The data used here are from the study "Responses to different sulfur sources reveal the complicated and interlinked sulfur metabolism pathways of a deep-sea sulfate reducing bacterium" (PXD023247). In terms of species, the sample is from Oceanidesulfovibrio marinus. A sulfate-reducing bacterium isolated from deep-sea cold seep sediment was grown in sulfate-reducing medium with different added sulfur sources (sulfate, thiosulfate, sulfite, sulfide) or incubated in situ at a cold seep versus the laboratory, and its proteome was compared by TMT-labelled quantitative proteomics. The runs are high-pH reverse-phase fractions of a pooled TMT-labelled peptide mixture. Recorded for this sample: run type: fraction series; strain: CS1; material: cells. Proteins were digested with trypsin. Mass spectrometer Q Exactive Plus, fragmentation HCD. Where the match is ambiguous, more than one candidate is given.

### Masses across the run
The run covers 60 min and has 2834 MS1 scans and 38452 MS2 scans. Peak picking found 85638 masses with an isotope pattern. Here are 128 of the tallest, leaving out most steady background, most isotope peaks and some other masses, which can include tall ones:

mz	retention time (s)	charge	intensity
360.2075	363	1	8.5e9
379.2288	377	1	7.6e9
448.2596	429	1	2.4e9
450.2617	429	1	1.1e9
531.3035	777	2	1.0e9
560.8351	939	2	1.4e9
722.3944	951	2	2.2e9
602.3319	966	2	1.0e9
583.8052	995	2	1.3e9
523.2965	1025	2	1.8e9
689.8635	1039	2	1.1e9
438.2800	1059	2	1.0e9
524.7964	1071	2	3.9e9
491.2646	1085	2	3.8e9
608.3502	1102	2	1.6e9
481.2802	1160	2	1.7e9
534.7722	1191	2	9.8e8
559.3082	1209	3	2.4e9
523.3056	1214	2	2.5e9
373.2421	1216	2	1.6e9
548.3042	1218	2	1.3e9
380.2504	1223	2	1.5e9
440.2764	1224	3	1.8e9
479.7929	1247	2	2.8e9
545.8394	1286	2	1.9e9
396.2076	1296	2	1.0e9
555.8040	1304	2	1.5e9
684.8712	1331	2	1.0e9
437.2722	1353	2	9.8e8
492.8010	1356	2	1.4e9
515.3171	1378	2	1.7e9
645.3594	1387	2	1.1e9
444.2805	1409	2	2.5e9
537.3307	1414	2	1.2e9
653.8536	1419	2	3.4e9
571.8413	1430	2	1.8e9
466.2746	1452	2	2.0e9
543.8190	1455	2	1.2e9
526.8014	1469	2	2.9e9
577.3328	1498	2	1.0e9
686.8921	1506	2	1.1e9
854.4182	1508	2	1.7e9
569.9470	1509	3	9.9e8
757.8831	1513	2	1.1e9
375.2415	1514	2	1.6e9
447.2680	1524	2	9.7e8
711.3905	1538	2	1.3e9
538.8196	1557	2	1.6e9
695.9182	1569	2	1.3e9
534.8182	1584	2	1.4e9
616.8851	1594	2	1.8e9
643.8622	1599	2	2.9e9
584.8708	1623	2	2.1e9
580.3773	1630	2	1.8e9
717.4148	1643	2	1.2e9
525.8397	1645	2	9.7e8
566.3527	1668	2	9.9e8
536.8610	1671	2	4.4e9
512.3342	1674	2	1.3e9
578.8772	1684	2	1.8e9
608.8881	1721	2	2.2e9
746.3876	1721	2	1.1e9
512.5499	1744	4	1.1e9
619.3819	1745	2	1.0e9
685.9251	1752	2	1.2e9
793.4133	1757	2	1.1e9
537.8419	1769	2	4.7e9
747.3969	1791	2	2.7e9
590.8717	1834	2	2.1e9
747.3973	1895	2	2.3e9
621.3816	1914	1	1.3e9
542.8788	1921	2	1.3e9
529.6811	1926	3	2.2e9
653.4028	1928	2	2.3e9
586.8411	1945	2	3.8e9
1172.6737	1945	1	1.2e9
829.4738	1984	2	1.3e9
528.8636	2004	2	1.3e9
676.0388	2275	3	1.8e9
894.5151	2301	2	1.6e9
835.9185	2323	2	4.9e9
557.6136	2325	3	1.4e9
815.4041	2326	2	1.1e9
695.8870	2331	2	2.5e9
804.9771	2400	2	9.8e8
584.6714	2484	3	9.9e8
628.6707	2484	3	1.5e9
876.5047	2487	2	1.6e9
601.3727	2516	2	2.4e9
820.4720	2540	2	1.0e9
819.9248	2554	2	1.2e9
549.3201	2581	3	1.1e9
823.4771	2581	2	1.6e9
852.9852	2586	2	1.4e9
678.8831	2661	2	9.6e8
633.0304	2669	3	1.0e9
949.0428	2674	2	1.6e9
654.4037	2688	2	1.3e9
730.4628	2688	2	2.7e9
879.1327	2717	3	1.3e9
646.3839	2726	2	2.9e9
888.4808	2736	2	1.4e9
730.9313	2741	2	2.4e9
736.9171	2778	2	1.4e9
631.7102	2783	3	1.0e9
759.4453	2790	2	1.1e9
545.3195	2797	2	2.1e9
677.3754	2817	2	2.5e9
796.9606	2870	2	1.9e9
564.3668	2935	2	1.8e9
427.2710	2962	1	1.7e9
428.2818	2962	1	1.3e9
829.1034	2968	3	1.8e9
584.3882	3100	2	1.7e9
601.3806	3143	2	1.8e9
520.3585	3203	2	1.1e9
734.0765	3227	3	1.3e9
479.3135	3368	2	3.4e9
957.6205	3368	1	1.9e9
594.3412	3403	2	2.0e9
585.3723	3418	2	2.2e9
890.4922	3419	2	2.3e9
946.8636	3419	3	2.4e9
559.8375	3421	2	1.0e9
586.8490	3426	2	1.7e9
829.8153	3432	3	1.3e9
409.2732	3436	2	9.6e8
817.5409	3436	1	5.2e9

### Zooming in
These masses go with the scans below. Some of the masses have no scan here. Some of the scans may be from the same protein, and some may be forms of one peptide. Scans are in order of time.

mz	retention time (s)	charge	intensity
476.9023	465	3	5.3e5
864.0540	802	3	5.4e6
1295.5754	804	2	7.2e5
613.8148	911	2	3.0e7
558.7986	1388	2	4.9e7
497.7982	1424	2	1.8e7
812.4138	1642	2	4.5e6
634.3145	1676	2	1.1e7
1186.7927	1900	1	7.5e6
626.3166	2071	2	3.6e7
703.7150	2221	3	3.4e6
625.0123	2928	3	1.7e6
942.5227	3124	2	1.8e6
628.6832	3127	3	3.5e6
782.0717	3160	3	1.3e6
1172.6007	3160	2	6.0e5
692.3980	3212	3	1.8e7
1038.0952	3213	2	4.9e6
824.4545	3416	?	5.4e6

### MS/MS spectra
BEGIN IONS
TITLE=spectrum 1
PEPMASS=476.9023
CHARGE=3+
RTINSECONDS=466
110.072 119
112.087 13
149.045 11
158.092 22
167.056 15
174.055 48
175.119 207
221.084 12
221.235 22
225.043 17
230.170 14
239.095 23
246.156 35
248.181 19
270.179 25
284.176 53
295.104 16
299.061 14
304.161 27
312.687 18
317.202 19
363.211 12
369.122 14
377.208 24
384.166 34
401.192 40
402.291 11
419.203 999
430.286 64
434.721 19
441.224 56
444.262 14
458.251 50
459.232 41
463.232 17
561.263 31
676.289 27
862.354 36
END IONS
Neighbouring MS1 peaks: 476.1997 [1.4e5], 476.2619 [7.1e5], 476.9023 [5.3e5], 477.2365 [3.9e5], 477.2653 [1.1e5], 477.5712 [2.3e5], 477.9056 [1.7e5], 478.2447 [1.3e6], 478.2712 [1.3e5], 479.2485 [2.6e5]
Hits:
1) (tmt)-SLHGEDGAEER (secure)
From: Glycoside hydrolase family 15 protein (DQK91_05160, A0A6P1ZP94)
Fragment ions:
ion	m/z
y1	175.119
immonium H	110.072
b2	430.286
b3++	284.176
y8	862.354
y5	561.263
y6	676.289
y2	304.161
b5++	377.208
y1-NH3	158.092
b6++	434.721
b1	317.202
b4++	312.687
b7++	463.232
intact tag	230.170
immonium R-NH3	112.087
a2	402.291

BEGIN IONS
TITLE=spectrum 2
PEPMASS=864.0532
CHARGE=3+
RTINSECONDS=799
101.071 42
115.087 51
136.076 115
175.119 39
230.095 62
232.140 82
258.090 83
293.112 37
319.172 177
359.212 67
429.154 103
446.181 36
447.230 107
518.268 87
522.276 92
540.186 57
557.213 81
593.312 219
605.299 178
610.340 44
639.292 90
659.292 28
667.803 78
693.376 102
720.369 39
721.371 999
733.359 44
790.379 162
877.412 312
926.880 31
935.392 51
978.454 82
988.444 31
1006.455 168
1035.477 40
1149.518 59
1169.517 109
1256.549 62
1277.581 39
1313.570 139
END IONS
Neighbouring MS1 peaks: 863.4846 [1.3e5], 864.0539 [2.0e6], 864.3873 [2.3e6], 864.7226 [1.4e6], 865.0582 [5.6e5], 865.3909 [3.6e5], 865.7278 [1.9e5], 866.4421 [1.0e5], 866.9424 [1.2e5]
Hits:
1) (tmt)-EYAQPC(cam)GNQGSYESGQSAQSGR (secure)
From: Envelope stress response membrane protein PspC (DQK91_04005, A0A6P1ZJS9)
Fragment ions:
ion	m/z
b4	721.371
y9	877.412
b3	593.312
y6	605.299
y3	319.172
y10	1006.455
y8	790.379
y13	1313.570
immonium Y	136.076
y11	1169.517
y4	447.230
internal-PC(cam)GN	429.154
a4	693.376
b2	522.276
y5	518.268
internal-PC(cam)	258.090
b6	978.454
y2	232.140
internal-PC(cam)GNQ	557.213
b1	359.212
internal-PC(cam)-CO	230.095
y12	1256.549
b8	1149.518
y18++	935.392
y7	733.359
immonium Q	101.071
b7	1035.477
b9	1277.581
y1	175.119
internal-YE	293.112
y10-H2O	988.444
y18-NH3++	926.880

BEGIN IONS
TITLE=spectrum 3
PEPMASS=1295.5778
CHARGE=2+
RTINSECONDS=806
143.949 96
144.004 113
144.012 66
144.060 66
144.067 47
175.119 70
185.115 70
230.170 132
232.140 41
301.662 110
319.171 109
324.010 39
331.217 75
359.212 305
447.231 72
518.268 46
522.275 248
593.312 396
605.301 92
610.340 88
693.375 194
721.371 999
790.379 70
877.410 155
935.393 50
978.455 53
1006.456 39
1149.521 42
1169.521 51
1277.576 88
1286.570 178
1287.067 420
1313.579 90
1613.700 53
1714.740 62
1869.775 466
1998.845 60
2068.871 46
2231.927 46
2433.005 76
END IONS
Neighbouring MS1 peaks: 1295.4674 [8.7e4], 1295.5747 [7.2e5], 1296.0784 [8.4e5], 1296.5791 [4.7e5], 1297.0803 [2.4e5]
Same neutral mass as scan 2, in a different charge state and at about the same time. Shared peaks include scan 2's y5, y6, y8, y9, y10, y11, y13 and y18++.
Hits:
1) (tmt)-EYAQPC(cam)GNQGSYESGQSAQSGR (secure)
From: Envelope stress response membrane protein PspC (DQK91_04005, A0A6P1ZJS9)
Fragment ions:
ion	m/z
b4	721.371
y18	1869.775
p-NH3++	1287.067
b3	593.312
b1	359.212
b2	522.275
a4	693.375
p-H2O++	1286.570
y9	877.410
intact tag	230.170
y3	319.171
y6	605.301
y13	1313.579
b9	1277.576
a1	331.217
y4	447.231
y1	175.119
y8	790.379
b6	978.455
y11	1169.521
y18++	935.393
y21	2231.927
y5	518.268
y20	2068.871
b8	1149.521
y2	232.140
y10	1006.456

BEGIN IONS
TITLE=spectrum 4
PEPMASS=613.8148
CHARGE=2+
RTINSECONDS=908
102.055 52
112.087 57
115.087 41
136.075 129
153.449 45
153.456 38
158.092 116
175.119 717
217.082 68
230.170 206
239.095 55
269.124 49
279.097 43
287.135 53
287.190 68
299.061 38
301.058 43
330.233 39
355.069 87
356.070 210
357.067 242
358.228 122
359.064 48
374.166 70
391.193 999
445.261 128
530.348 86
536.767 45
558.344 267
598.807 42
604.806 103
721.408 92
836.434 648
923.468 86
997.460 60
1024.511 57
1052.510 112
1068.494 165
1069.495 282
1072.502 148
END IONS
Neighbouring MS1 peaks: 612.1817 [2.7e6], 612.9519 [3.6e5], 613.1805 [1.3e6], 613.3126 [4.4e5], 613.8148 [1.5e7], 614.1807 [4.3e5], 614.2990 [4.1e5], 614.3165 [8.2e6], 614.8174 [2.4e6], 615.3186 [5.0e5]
Hits:
1) (tmt)-GASIYDSER (secure)
From: Carbohydrate kinase (DQK91_11155, A0A6P1ZJJ9)
Fragment ions:
ion	m/z
y3	391.193
y1	175.119
b6	836.434
b4	558.344
intact tag	230.170
immonium Y	136.075
b3	445.261
b2	358.228
y1-NH3	158.092
b8	1052.510
p-H2O++	604.806
b5	721.408
b7	923.468
a4	530.348
y3-NH3	374.166
b1	287.190
internal-SE	217.082
a8	1024.511
immonium R-NH3	112.087
y2-NH3	287.135
immonium E	102.055
internal-YD	279.097
a2	330.233

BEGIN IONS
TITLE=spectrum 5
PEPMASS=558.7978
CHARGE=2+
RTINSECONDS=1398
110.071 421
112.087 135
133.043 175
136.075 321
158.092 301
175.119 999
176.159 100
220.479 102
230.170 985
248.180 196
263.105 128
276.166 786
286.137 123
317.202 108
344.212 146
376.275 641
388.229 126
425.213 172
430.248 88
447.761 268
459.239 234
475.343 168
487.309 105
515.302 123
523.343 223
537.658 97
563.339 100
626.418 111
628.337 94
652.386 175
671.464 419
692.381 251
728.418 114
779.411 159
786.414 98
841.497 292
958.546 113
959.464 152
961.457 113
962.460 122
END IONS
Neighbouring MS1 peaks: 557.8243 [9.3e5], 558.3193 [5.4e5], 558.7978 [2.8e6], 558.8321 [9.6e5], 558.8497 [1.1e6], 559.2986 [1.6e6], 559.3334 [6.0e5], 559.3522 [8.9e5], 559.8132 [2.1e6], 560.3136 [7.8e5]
Hits:
1) (tmt)-SFVESYR (secure)
From: Malate dehydrogenase (E8L03_13145, A0ABX6NGR0)
Fragment ions:
ion	m/z
y1	175.119
intact tag	230.170
immonium Y	136.075
y1-NH3	158.092
b4	692.381
y3	425.213
b5	779.411
immonium R-NH3	112.087
b1	317.202
b3	563.339

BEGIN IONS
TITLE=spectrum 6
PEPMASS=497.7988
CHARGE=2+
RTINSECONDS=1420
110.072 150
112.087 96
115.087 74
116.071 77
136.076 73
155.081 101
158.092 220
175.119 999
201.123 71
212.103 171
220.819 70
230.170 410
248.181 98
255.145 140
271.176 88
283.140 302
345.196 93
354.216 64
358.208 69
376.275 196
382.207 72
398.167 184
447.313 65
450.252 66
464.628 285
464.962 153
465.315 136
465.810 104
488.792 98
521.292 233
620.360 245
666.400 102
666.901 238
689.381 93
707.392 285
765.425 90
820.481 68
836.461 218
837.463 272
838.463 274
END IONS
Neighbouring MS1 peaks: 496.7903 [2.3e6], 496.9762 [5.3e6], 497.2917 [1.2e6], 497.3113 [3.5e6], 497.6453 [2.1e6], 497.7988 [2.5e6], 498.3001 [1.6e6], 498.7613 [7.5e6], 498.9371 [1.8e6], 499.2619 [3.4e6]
Hits:
1) (tmt)-GYAVSLR (secure)
From: Malate dehydrogenase (E8L03_13145, A0ABX6NGR0)
Fragment ions:
ion	m/z
y1	175.119
intact tag	230.170
b5	707.392
b4	620.360
b3	521.292
y1-NH3	158.092
p-H2O++	488.792
immonium R-NH3	112.087
b5-H2O	689.381
y2-NH3	271.176
immonium Y	136.076
y3-NH3	358.208
b6	820.481
b2	450.252

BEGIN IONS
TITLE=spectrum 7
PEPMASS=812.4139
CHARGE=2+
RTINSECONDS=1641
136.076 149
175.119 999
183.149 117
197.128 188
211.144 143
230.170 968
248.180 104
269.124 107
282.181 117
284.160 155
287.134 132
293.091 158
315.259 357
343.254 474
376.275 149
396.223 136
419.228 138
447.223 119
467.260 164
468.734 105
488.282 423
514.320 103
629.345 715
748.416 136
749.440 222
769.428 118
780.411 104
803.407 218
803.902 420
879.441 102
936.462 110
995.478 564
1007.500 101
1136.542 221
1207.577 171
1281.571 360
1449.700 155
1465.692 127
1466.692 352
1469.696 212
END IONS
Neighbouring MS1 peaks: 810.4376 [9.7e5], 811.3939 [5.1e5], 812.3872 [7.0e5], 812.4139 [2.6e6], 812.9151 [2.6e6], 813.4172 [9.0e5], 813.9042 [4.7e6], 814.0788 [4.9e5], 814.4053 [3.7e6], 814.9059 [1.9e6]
Hits:
1) (tmt)-IGNDSYGAEALER (secure)
From: Carbohydrate kinase (DQK91_11155, A0A6P1ZJJ9)
Fragment ions:
ion	m/z
y1	175.119
intact tag	230.170
b4	629.345
y9	995.478
b1	343.254
y4	488.282
p-NH3++	803.902
y12	1281.571
a1	315.259
b9	1136.542
p-H2O++	803.407
b10	1207.577
b12	1449.700
immonium Y	136.076
y2-NH3	287.134
b7	936.462
b3	514.320
b6	879.441
b8	1007.500

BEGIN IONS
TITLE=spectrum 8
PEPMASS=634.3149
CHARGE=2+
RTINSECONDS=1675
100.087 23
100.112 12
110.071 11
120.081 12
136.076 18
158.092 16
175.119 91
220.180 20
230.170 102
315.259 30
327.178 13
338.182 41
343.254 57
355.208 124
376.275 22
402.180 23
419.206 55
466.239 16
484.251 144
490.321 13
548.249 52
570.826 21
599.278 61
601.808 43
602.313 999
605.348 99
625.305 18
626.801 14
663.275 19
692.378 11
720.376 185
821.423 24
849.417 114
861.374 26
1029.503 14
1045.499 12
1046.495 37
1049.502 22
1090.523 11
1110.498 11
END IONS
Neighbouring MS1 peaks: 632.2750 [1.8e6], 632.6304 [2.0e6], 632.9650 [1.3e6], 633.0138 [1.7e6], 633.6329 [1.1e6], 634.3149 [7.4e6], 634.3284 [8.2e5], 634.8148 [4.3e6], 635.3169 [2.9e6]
Hits:
1) (tmt)-LFDDEPM(ox)R (secure)
From: SGNH hydrolase-type esterase domain-containing protein (E8L03_08390, A0ABX6NFY7)
Fragment ions:
ion	m/z
p-CH4SO++	602.313
b4	720.376
y4-CH4SO	484.251
y3-CH4SO	355.208
b5	849.417
intact tag	230.170
b3	605.348
y1	175.119
y5-CH4SO	599.278
b1	343.254
y3	419.206
y4	548.249
a1	315.259
y7-CH4SO	861.374
a5	821.423
y3-NH3	402.180
y5	663.275
p-H2O++	625.305
y1-NH3	158.092
b7-CH4SO	1029.503
b2	490.321
immonium F	120.081
a4	692.378

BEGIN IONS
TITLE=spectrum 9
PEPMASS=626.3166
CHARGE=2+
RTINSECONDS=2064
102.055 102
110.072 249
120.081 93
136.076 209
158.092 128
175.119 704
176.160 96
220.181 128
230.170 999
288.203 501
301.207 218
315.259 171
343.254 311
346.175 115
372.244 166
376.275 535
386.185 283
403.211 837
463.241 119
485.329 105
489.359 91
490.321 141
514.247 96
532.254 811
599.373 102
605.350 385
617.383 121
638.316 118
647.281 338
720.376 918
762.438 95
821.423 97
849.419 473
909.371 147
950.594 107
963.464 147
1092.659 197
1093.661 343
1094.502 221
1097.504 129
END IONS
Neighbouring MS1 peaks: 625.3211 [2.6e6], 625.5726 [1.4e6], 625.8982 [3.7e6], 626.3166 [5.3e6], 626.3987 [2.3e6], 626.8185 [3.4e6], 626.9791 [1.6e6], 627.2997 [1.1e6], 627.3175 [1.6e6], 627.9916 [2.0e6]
Against scan 8, this peptide measures about 16.00 Da lighter. The peaks in common include that scan's b1, b2, b3, b4, b5 and y1. Shifted by that mass: that scan's y3 to 403.211, y4 to 532.254, y5 to 647.281.
Hits:
1) (tmt)-LFDDEPMR (secure)
From: SGNH hydrolase-type esterase domain-containing protein (E8L03_08390, A0ABX6NFY7)
Fragment ions:
ion	m/z
intact tag	230.170
b4	720.376
y3	403.211
y4	532.254
y1	175.119
b5	849.419
b3	605.350
y5	647.281
b1	343.254
y3-NH3	386.185
a1	315.259
y7	909.371
b2	490.321
y1-NH3	158.092
immonium E	102.055
a5	821.423
y4-H2O	514.247
immonium F	120.081

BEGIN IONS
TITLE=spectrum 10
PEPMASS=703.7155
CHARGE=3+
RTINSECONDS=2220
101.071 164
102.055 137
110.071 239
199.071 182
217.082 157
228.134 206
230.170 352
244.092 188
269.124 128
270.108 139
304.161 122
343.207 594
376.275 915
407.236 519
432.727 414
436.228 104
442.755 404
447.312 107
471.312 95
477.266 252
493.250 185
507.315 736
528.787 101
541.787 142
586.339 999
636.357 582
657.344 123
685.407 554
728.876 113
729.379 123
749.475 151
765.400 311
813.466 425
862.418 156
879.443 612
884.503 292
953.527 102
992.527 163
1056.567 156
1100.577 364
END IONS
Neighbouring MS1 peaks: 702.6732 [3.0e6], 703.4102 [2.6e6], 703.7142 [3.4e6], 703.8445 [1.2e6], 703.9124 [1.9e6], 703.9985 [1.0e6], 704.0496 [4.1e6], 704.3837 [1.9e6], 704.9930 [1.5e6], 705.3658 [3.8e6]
Hits:
1) (tmt)-GALDVQATEINEEMK(tmt) with an M+3 precursor (secure)
From: Malate dehydrogenase (E8L03_13145, A0ABX6NGR0)
Fragment ions:
ion	m/z
b4	586.339
y1	376.275
y2	507.315
y5	879.443
y3	636.357
b5	685.407
b6	813.466
intact tag	230.170
y4	765.400
b7	884.503
internal-VQ	228.134
internal-NE	244.092
immonium Q	101.071
y6	992.527
y5-NH3	862.418
immonium E	102.055
b3	471.312

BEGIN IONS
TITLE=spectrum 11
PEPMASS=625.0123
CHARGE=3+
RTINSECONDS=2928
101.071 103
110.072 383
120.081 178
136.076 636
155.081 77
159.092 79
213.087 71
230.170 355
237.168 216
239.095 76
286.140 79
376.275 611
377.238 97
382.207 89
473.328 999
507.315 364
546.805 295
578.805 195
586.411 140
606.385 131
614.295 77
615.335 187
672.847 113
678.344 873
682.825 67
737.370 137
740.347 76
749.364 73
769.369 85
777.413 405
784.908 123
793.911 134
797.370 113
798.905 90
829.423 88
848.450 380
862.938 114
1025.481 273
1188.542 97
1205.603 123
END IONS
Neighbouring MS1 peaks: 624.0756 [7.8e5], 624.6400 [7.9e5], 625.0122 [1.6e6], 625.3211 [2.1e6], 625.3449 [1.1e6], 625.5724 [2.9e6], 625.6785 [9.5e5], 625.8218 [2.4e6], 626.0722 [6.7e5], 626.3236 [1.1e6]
Hits:
1) (tmt)-EM(ox)SFGLDYVIPK(tmt) (secure)
From: Malate dehydrogenase (E8L03_13145, A0ABX6NGR0)
Fragment ions:
ion	m/z
y2	473.328
immonium Y	136.076
y1	376.275
intact tag	230.170
b7	1025.481
y2++	237.168
immonium F	120.081
y3	586.411
b5	797.370
b8	1188.542
a5	769.369
internal-GLD	286.140
b4	740.347

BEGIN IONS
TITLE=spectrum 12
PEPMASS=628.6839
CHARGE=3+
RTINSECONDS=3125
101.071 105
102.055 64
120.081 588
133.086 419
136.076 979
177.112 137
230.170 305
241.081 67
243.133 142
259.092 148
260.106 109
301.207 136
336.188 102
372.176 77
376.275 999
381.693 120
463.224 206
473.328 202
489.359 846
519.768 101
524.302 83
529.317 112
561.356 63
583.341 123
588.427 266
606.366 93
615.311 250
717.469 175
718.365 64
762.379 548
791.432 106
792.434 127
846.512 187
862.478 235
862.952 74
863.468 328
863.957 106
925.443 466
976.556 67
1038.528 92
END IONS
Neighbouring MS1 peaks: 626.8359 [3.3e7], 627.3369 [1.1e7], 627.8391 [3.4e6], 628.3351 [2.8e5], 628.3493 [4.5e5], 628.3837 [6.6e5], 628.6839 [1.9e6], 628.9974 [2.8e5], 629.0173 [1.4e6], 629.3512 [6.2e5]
Hits:
1) (tmt)-APGC(cam)FYIEEVLK(tmt) (secure)
From: Malate dehydrogenase (E8L03_13145, A0ABX6NGR0)
Fragment ions:
ion	m/z
y1	376.275
immonium Y	136.076
y2	489.359
immonium F	120.081
b5	762.379
b6	925.443
intact tag	230.170
y3	588.427
b4	615.311
y5	846.512
y4	717.469
internal-EE	259.092
internal-IE	243.133
b1	301.207
b7	1038.528
internal-IEE	372.176
internal-EE-H2O	241.081
immonium E	102.055

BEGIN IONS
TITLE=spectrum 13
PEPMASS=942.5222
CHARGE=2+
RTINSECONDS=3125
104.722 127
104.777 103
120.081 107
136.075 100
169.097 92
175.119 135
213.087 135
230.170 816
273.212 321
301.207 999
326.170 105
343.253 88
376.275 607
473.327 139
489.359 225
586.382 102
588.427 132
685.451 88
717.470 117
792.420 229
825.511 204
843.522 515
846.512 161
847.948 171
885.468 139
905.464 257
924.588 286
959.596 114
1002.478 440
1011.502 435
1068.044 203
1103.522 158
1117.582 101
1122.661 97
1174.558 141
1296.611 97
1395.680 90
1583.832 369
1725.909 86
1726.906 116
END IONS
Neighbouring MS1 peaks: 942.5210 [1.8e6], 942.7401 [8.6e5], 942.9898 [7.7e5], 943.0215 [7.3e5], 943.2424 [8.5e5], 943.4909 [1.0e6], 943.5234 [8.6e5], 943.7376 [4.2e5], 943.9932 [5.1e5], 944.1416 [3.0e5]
Same neutral mass as scan 12, in a different charge state and at about the same time. The peaks in common include that scan's b1, y1, y2, y3, y4 and y5.
Hits:
1) (tmt)-APGC(cam)FYIEEVLK(tmt) (secure)
From: Malate dehydrogenase (E8L03_13145, A0ABX6NGR0)
Fragment ions:
ion	m/z
b1	301.207
intact tag	230.170
y1	376.275
y11	1583.832
a1	273.212
y11++	792.420
y2	489.359
y5	846.512
y3	588.427
y4	717.470
y6	959.596
immonium F	120.081
immonium Y	136.075
b9	1296.611
y7	1122.661
b10	1395.680

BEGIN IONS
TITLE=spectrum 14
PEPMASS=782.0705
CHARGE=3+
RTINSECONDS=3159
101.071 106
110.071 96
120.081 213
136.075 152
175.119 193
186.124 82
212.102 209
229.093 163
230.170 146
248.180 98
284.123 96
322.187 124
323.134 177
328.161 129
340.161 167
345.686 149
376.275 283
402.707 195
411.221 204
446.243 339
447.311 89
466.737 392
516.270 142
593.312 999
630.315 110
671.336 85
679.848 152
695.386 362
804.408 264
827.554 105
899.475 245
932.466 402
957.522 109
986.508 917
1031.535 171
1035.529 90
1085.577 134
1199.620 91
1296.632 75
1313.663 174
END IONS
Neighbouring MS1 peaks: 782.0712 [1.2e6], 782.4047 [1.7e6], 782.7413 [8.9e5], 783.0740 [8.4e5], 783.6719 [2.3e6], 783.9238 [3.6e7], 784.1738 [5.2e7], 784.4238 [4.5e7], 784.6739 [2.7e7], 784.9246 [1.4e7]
Hits:
1) (tmt)-TDFPNQVNNVSGFPYIFR (secure)
From: Malate dehydrogenase (E8L03_13145, A0ABX6NGR0)
Fragment ions:
ion	m/z
b3	593.312
y8	986.508
b6	932.466
y5	695.386
b2	446.243
b5	804.408
y7	899.475
immonium F	120.081
internal-PN	212.102
y1	175.119
y11	1313.663
b7	1031.535
internal-PNQ	340.161
internal-NN	229.093
immonium Y	136.075
intact tag	230.170
y9	1085.577
internal-VNN	328.161
y2	322.187
immonium Q	101.071
y10	1199.620
y11-NH3	1296.632

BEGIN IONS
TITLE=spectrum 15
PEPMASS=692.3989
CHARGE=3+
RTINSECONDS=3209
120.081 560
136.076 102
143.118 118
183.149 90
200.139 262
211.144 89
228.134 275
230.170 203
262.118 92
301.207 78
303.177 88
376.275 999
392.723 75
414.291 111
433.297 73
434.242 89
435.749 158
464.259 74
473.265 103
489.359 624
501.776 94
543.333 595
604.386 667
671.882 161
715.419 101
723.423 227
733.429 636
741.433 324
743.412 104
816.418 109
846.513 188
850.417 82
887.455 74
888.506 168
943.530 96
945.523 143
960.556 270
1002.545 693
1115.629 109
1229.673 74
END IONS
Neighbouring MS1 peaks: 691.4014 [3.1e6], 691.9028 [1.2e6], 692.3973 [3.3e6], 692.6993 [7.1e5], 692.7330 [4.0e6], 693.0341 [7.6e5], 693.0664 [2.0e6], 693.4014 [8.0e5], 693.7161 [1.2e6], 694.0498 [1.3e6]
Hits:
1) (tmt)-ALEPTFGGINLEDIK(tmt) (secure)
From: Malate dehydrogenase (E8L03_13145, A0ABX6NGR0)
Fragment ions:
ion	m/z
y1	376.275
b8	1002.545
y3	604.386
y4	733.429
y2	489.359
b3	543.333
immonium F	120.081
b5	741.433
internal-IN	228.134
y6	960.556
internal-IN-CO	200.139
b5-H2O	723.423
intact tag	230.170
y5	846.513
b6	888.506
b7	945.523
b2	414.291
b9	1115.629
y4-H2O	715.419
y6-NH3	943.530
internal-FGG	262.118
b1	301.207
b10	1229.673

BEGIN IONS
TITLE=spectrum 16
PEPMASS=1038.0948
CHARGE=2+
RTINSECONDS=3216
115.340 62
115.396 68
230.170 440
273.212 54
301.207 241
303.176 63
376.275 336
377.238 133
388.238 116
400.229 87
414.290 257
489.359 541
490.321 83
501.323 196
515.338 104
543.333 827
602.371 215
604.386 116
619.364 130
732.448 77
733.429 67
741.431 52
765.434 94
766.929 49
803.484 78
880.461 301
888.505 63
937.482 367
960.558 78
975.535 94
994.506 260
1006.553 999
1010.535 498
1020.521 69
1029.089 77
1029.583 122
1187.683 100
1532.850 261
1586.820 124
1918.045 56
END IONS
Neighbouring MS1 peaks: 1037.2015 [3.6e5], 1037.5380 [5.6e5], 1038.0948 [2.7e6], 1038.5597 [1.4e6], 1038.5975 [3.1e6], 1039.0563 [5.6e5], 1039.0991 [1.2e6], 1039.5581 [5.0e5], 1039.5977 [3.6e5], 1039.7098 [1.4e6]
Same neutral mass as scan 15, in a different charge state and at about the same time. The peaks in common include scan 15's b3, b5, b6, y1, y2, y3, y4 and y6.
Hits:
1) (tmt)-ALEPTFGGINLEDIK(tmt) (secure)
From: Malate dehydrogenase (E8L03_13145, A0ABX6NGR0)
Fragment ions:
ion	m/z
b3	543.333
y2	489.359
intact tag	230.170
y1	376.275
y12	1532.850
b2	414.290
b1	301.207
b13	1586.820
p-NH3++	1029.583
y3	604.386
a3	515.338
y9	1187.683
y6	960.558
p-H2O++	1029.089
y4	733.429
b6	888.505
a1	273.212
b5	741.431
y12++	766.929
Apparently also in the isolation window: (tmt)-FIELAGDAAEGLM(ox)LPAGR, charge 2, m/z 1038.56; its peaks: y3 303.176, y4 400.229, b2 490.321, b3 619.364, b4 732.448, b5 803.484, b7 975.535

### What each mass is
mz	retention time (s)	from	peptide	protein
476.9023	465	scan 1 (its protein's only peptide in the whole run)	(tmt)-SLHGEDGAEER	Glycoside hydrolase family 15 protein (A0A6P1ZP94) (rests on one peptide)
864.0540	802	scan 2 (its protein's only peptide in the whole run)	(tmt)-EYAQPC(cam)GNQGSYESGQSAQSGR	Envelope stress response membrane protein PspC (A0A6P1ZJS9) (rests on one peptide)
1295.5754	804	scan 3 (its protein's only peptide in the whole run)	(tmt)-EYAQPC(cam)GNQGSYESGQSAQSGR	Envelope stress response membrane protein PspC (A0A6P1ZJS9) (rests on one peptide)
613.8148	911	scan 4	(tmt)-GASIYDSER	Carbohydrate kinase (A0A6P1ZJJ9)
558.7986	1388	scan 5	(tmt)-SFVESYR	Malate dehydrogenase (A0ABX6NGR0)
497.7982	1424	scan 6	(tmt)-GYAVSLR	Malate dehydrogenase (A0ABX6NGR0)
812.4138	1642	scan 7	(tmt)-IGNDSYGAEALER	Carbohydrate kinase (A0A6P1ZJJ9)
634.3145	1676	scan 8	(tmt)-LFDDEPM(ox)R	SGNH hydrolase-type esterase domain-containing protein (A0ABX6NFY7)
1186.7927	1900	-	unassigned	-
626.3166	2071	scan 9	(tmt)-LFDDEPMR	SGNH hydrolase-type esterase domain-containing protein (A0ABX6NFY7)
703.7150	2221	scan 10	(tmt)-GALDVQATEINEEMK(tmt) with an M+3 precursor	Malate dehydrogenase (A0ABX6NGR0)
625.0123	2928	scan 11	(tmt)-EM(ox)SFGLDYVIPK(tmt)	Malate dehydrogenase (A0ABX6NGR0)
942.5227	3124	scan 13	(tmt)-APGC(cam)FYIEEVLK(tmt)	Malate dehydrogenase (A0ABX6NGR0)
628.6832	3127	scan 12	(tmt)-APGC(cam)FYIEEVLK(tmt)	Malate dehydrogenase (A0ABX6NGR0)
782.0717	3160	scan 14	(tmt)-TDFPNQVNNVSGFPYIFR	Malate dehydrogenase (A0ABX6NGR0)
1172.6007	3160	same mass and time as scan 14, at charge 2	(tmt)-TDFPNQVNNVSGFPYIFR	Malate dehydrogenase (A0ABX6NGR0)
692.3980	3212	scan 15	(tmt)-ALEPTFGGINLEDIK(tmt)	Malate dehydrogenase (A0ABX6NGR0)
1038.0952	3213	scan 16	(tmt)-ALEPTFGGINLEDIK(tmt)	Malate dehydrogenase (A0ABX6NGR0)
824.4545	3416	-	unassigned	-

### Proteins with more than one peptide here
- Scans 4 and 7: 2 peptides of Carbohydrate kinase (DQK91_11155, A0A6P1ZJJ9). These scans cover residues 47-59 and 217-225 of its 297 residues.
- Scans 5, 6, 10, 11, 12, 13, 14, 15 and 16: 7 peptides of Malate dehydrogenase (E8L03_13145, A0ABX6NGR0). These scans cover residues 125-151, 309-341, 368-379, 412-418 and 430-436 of its 436 residues.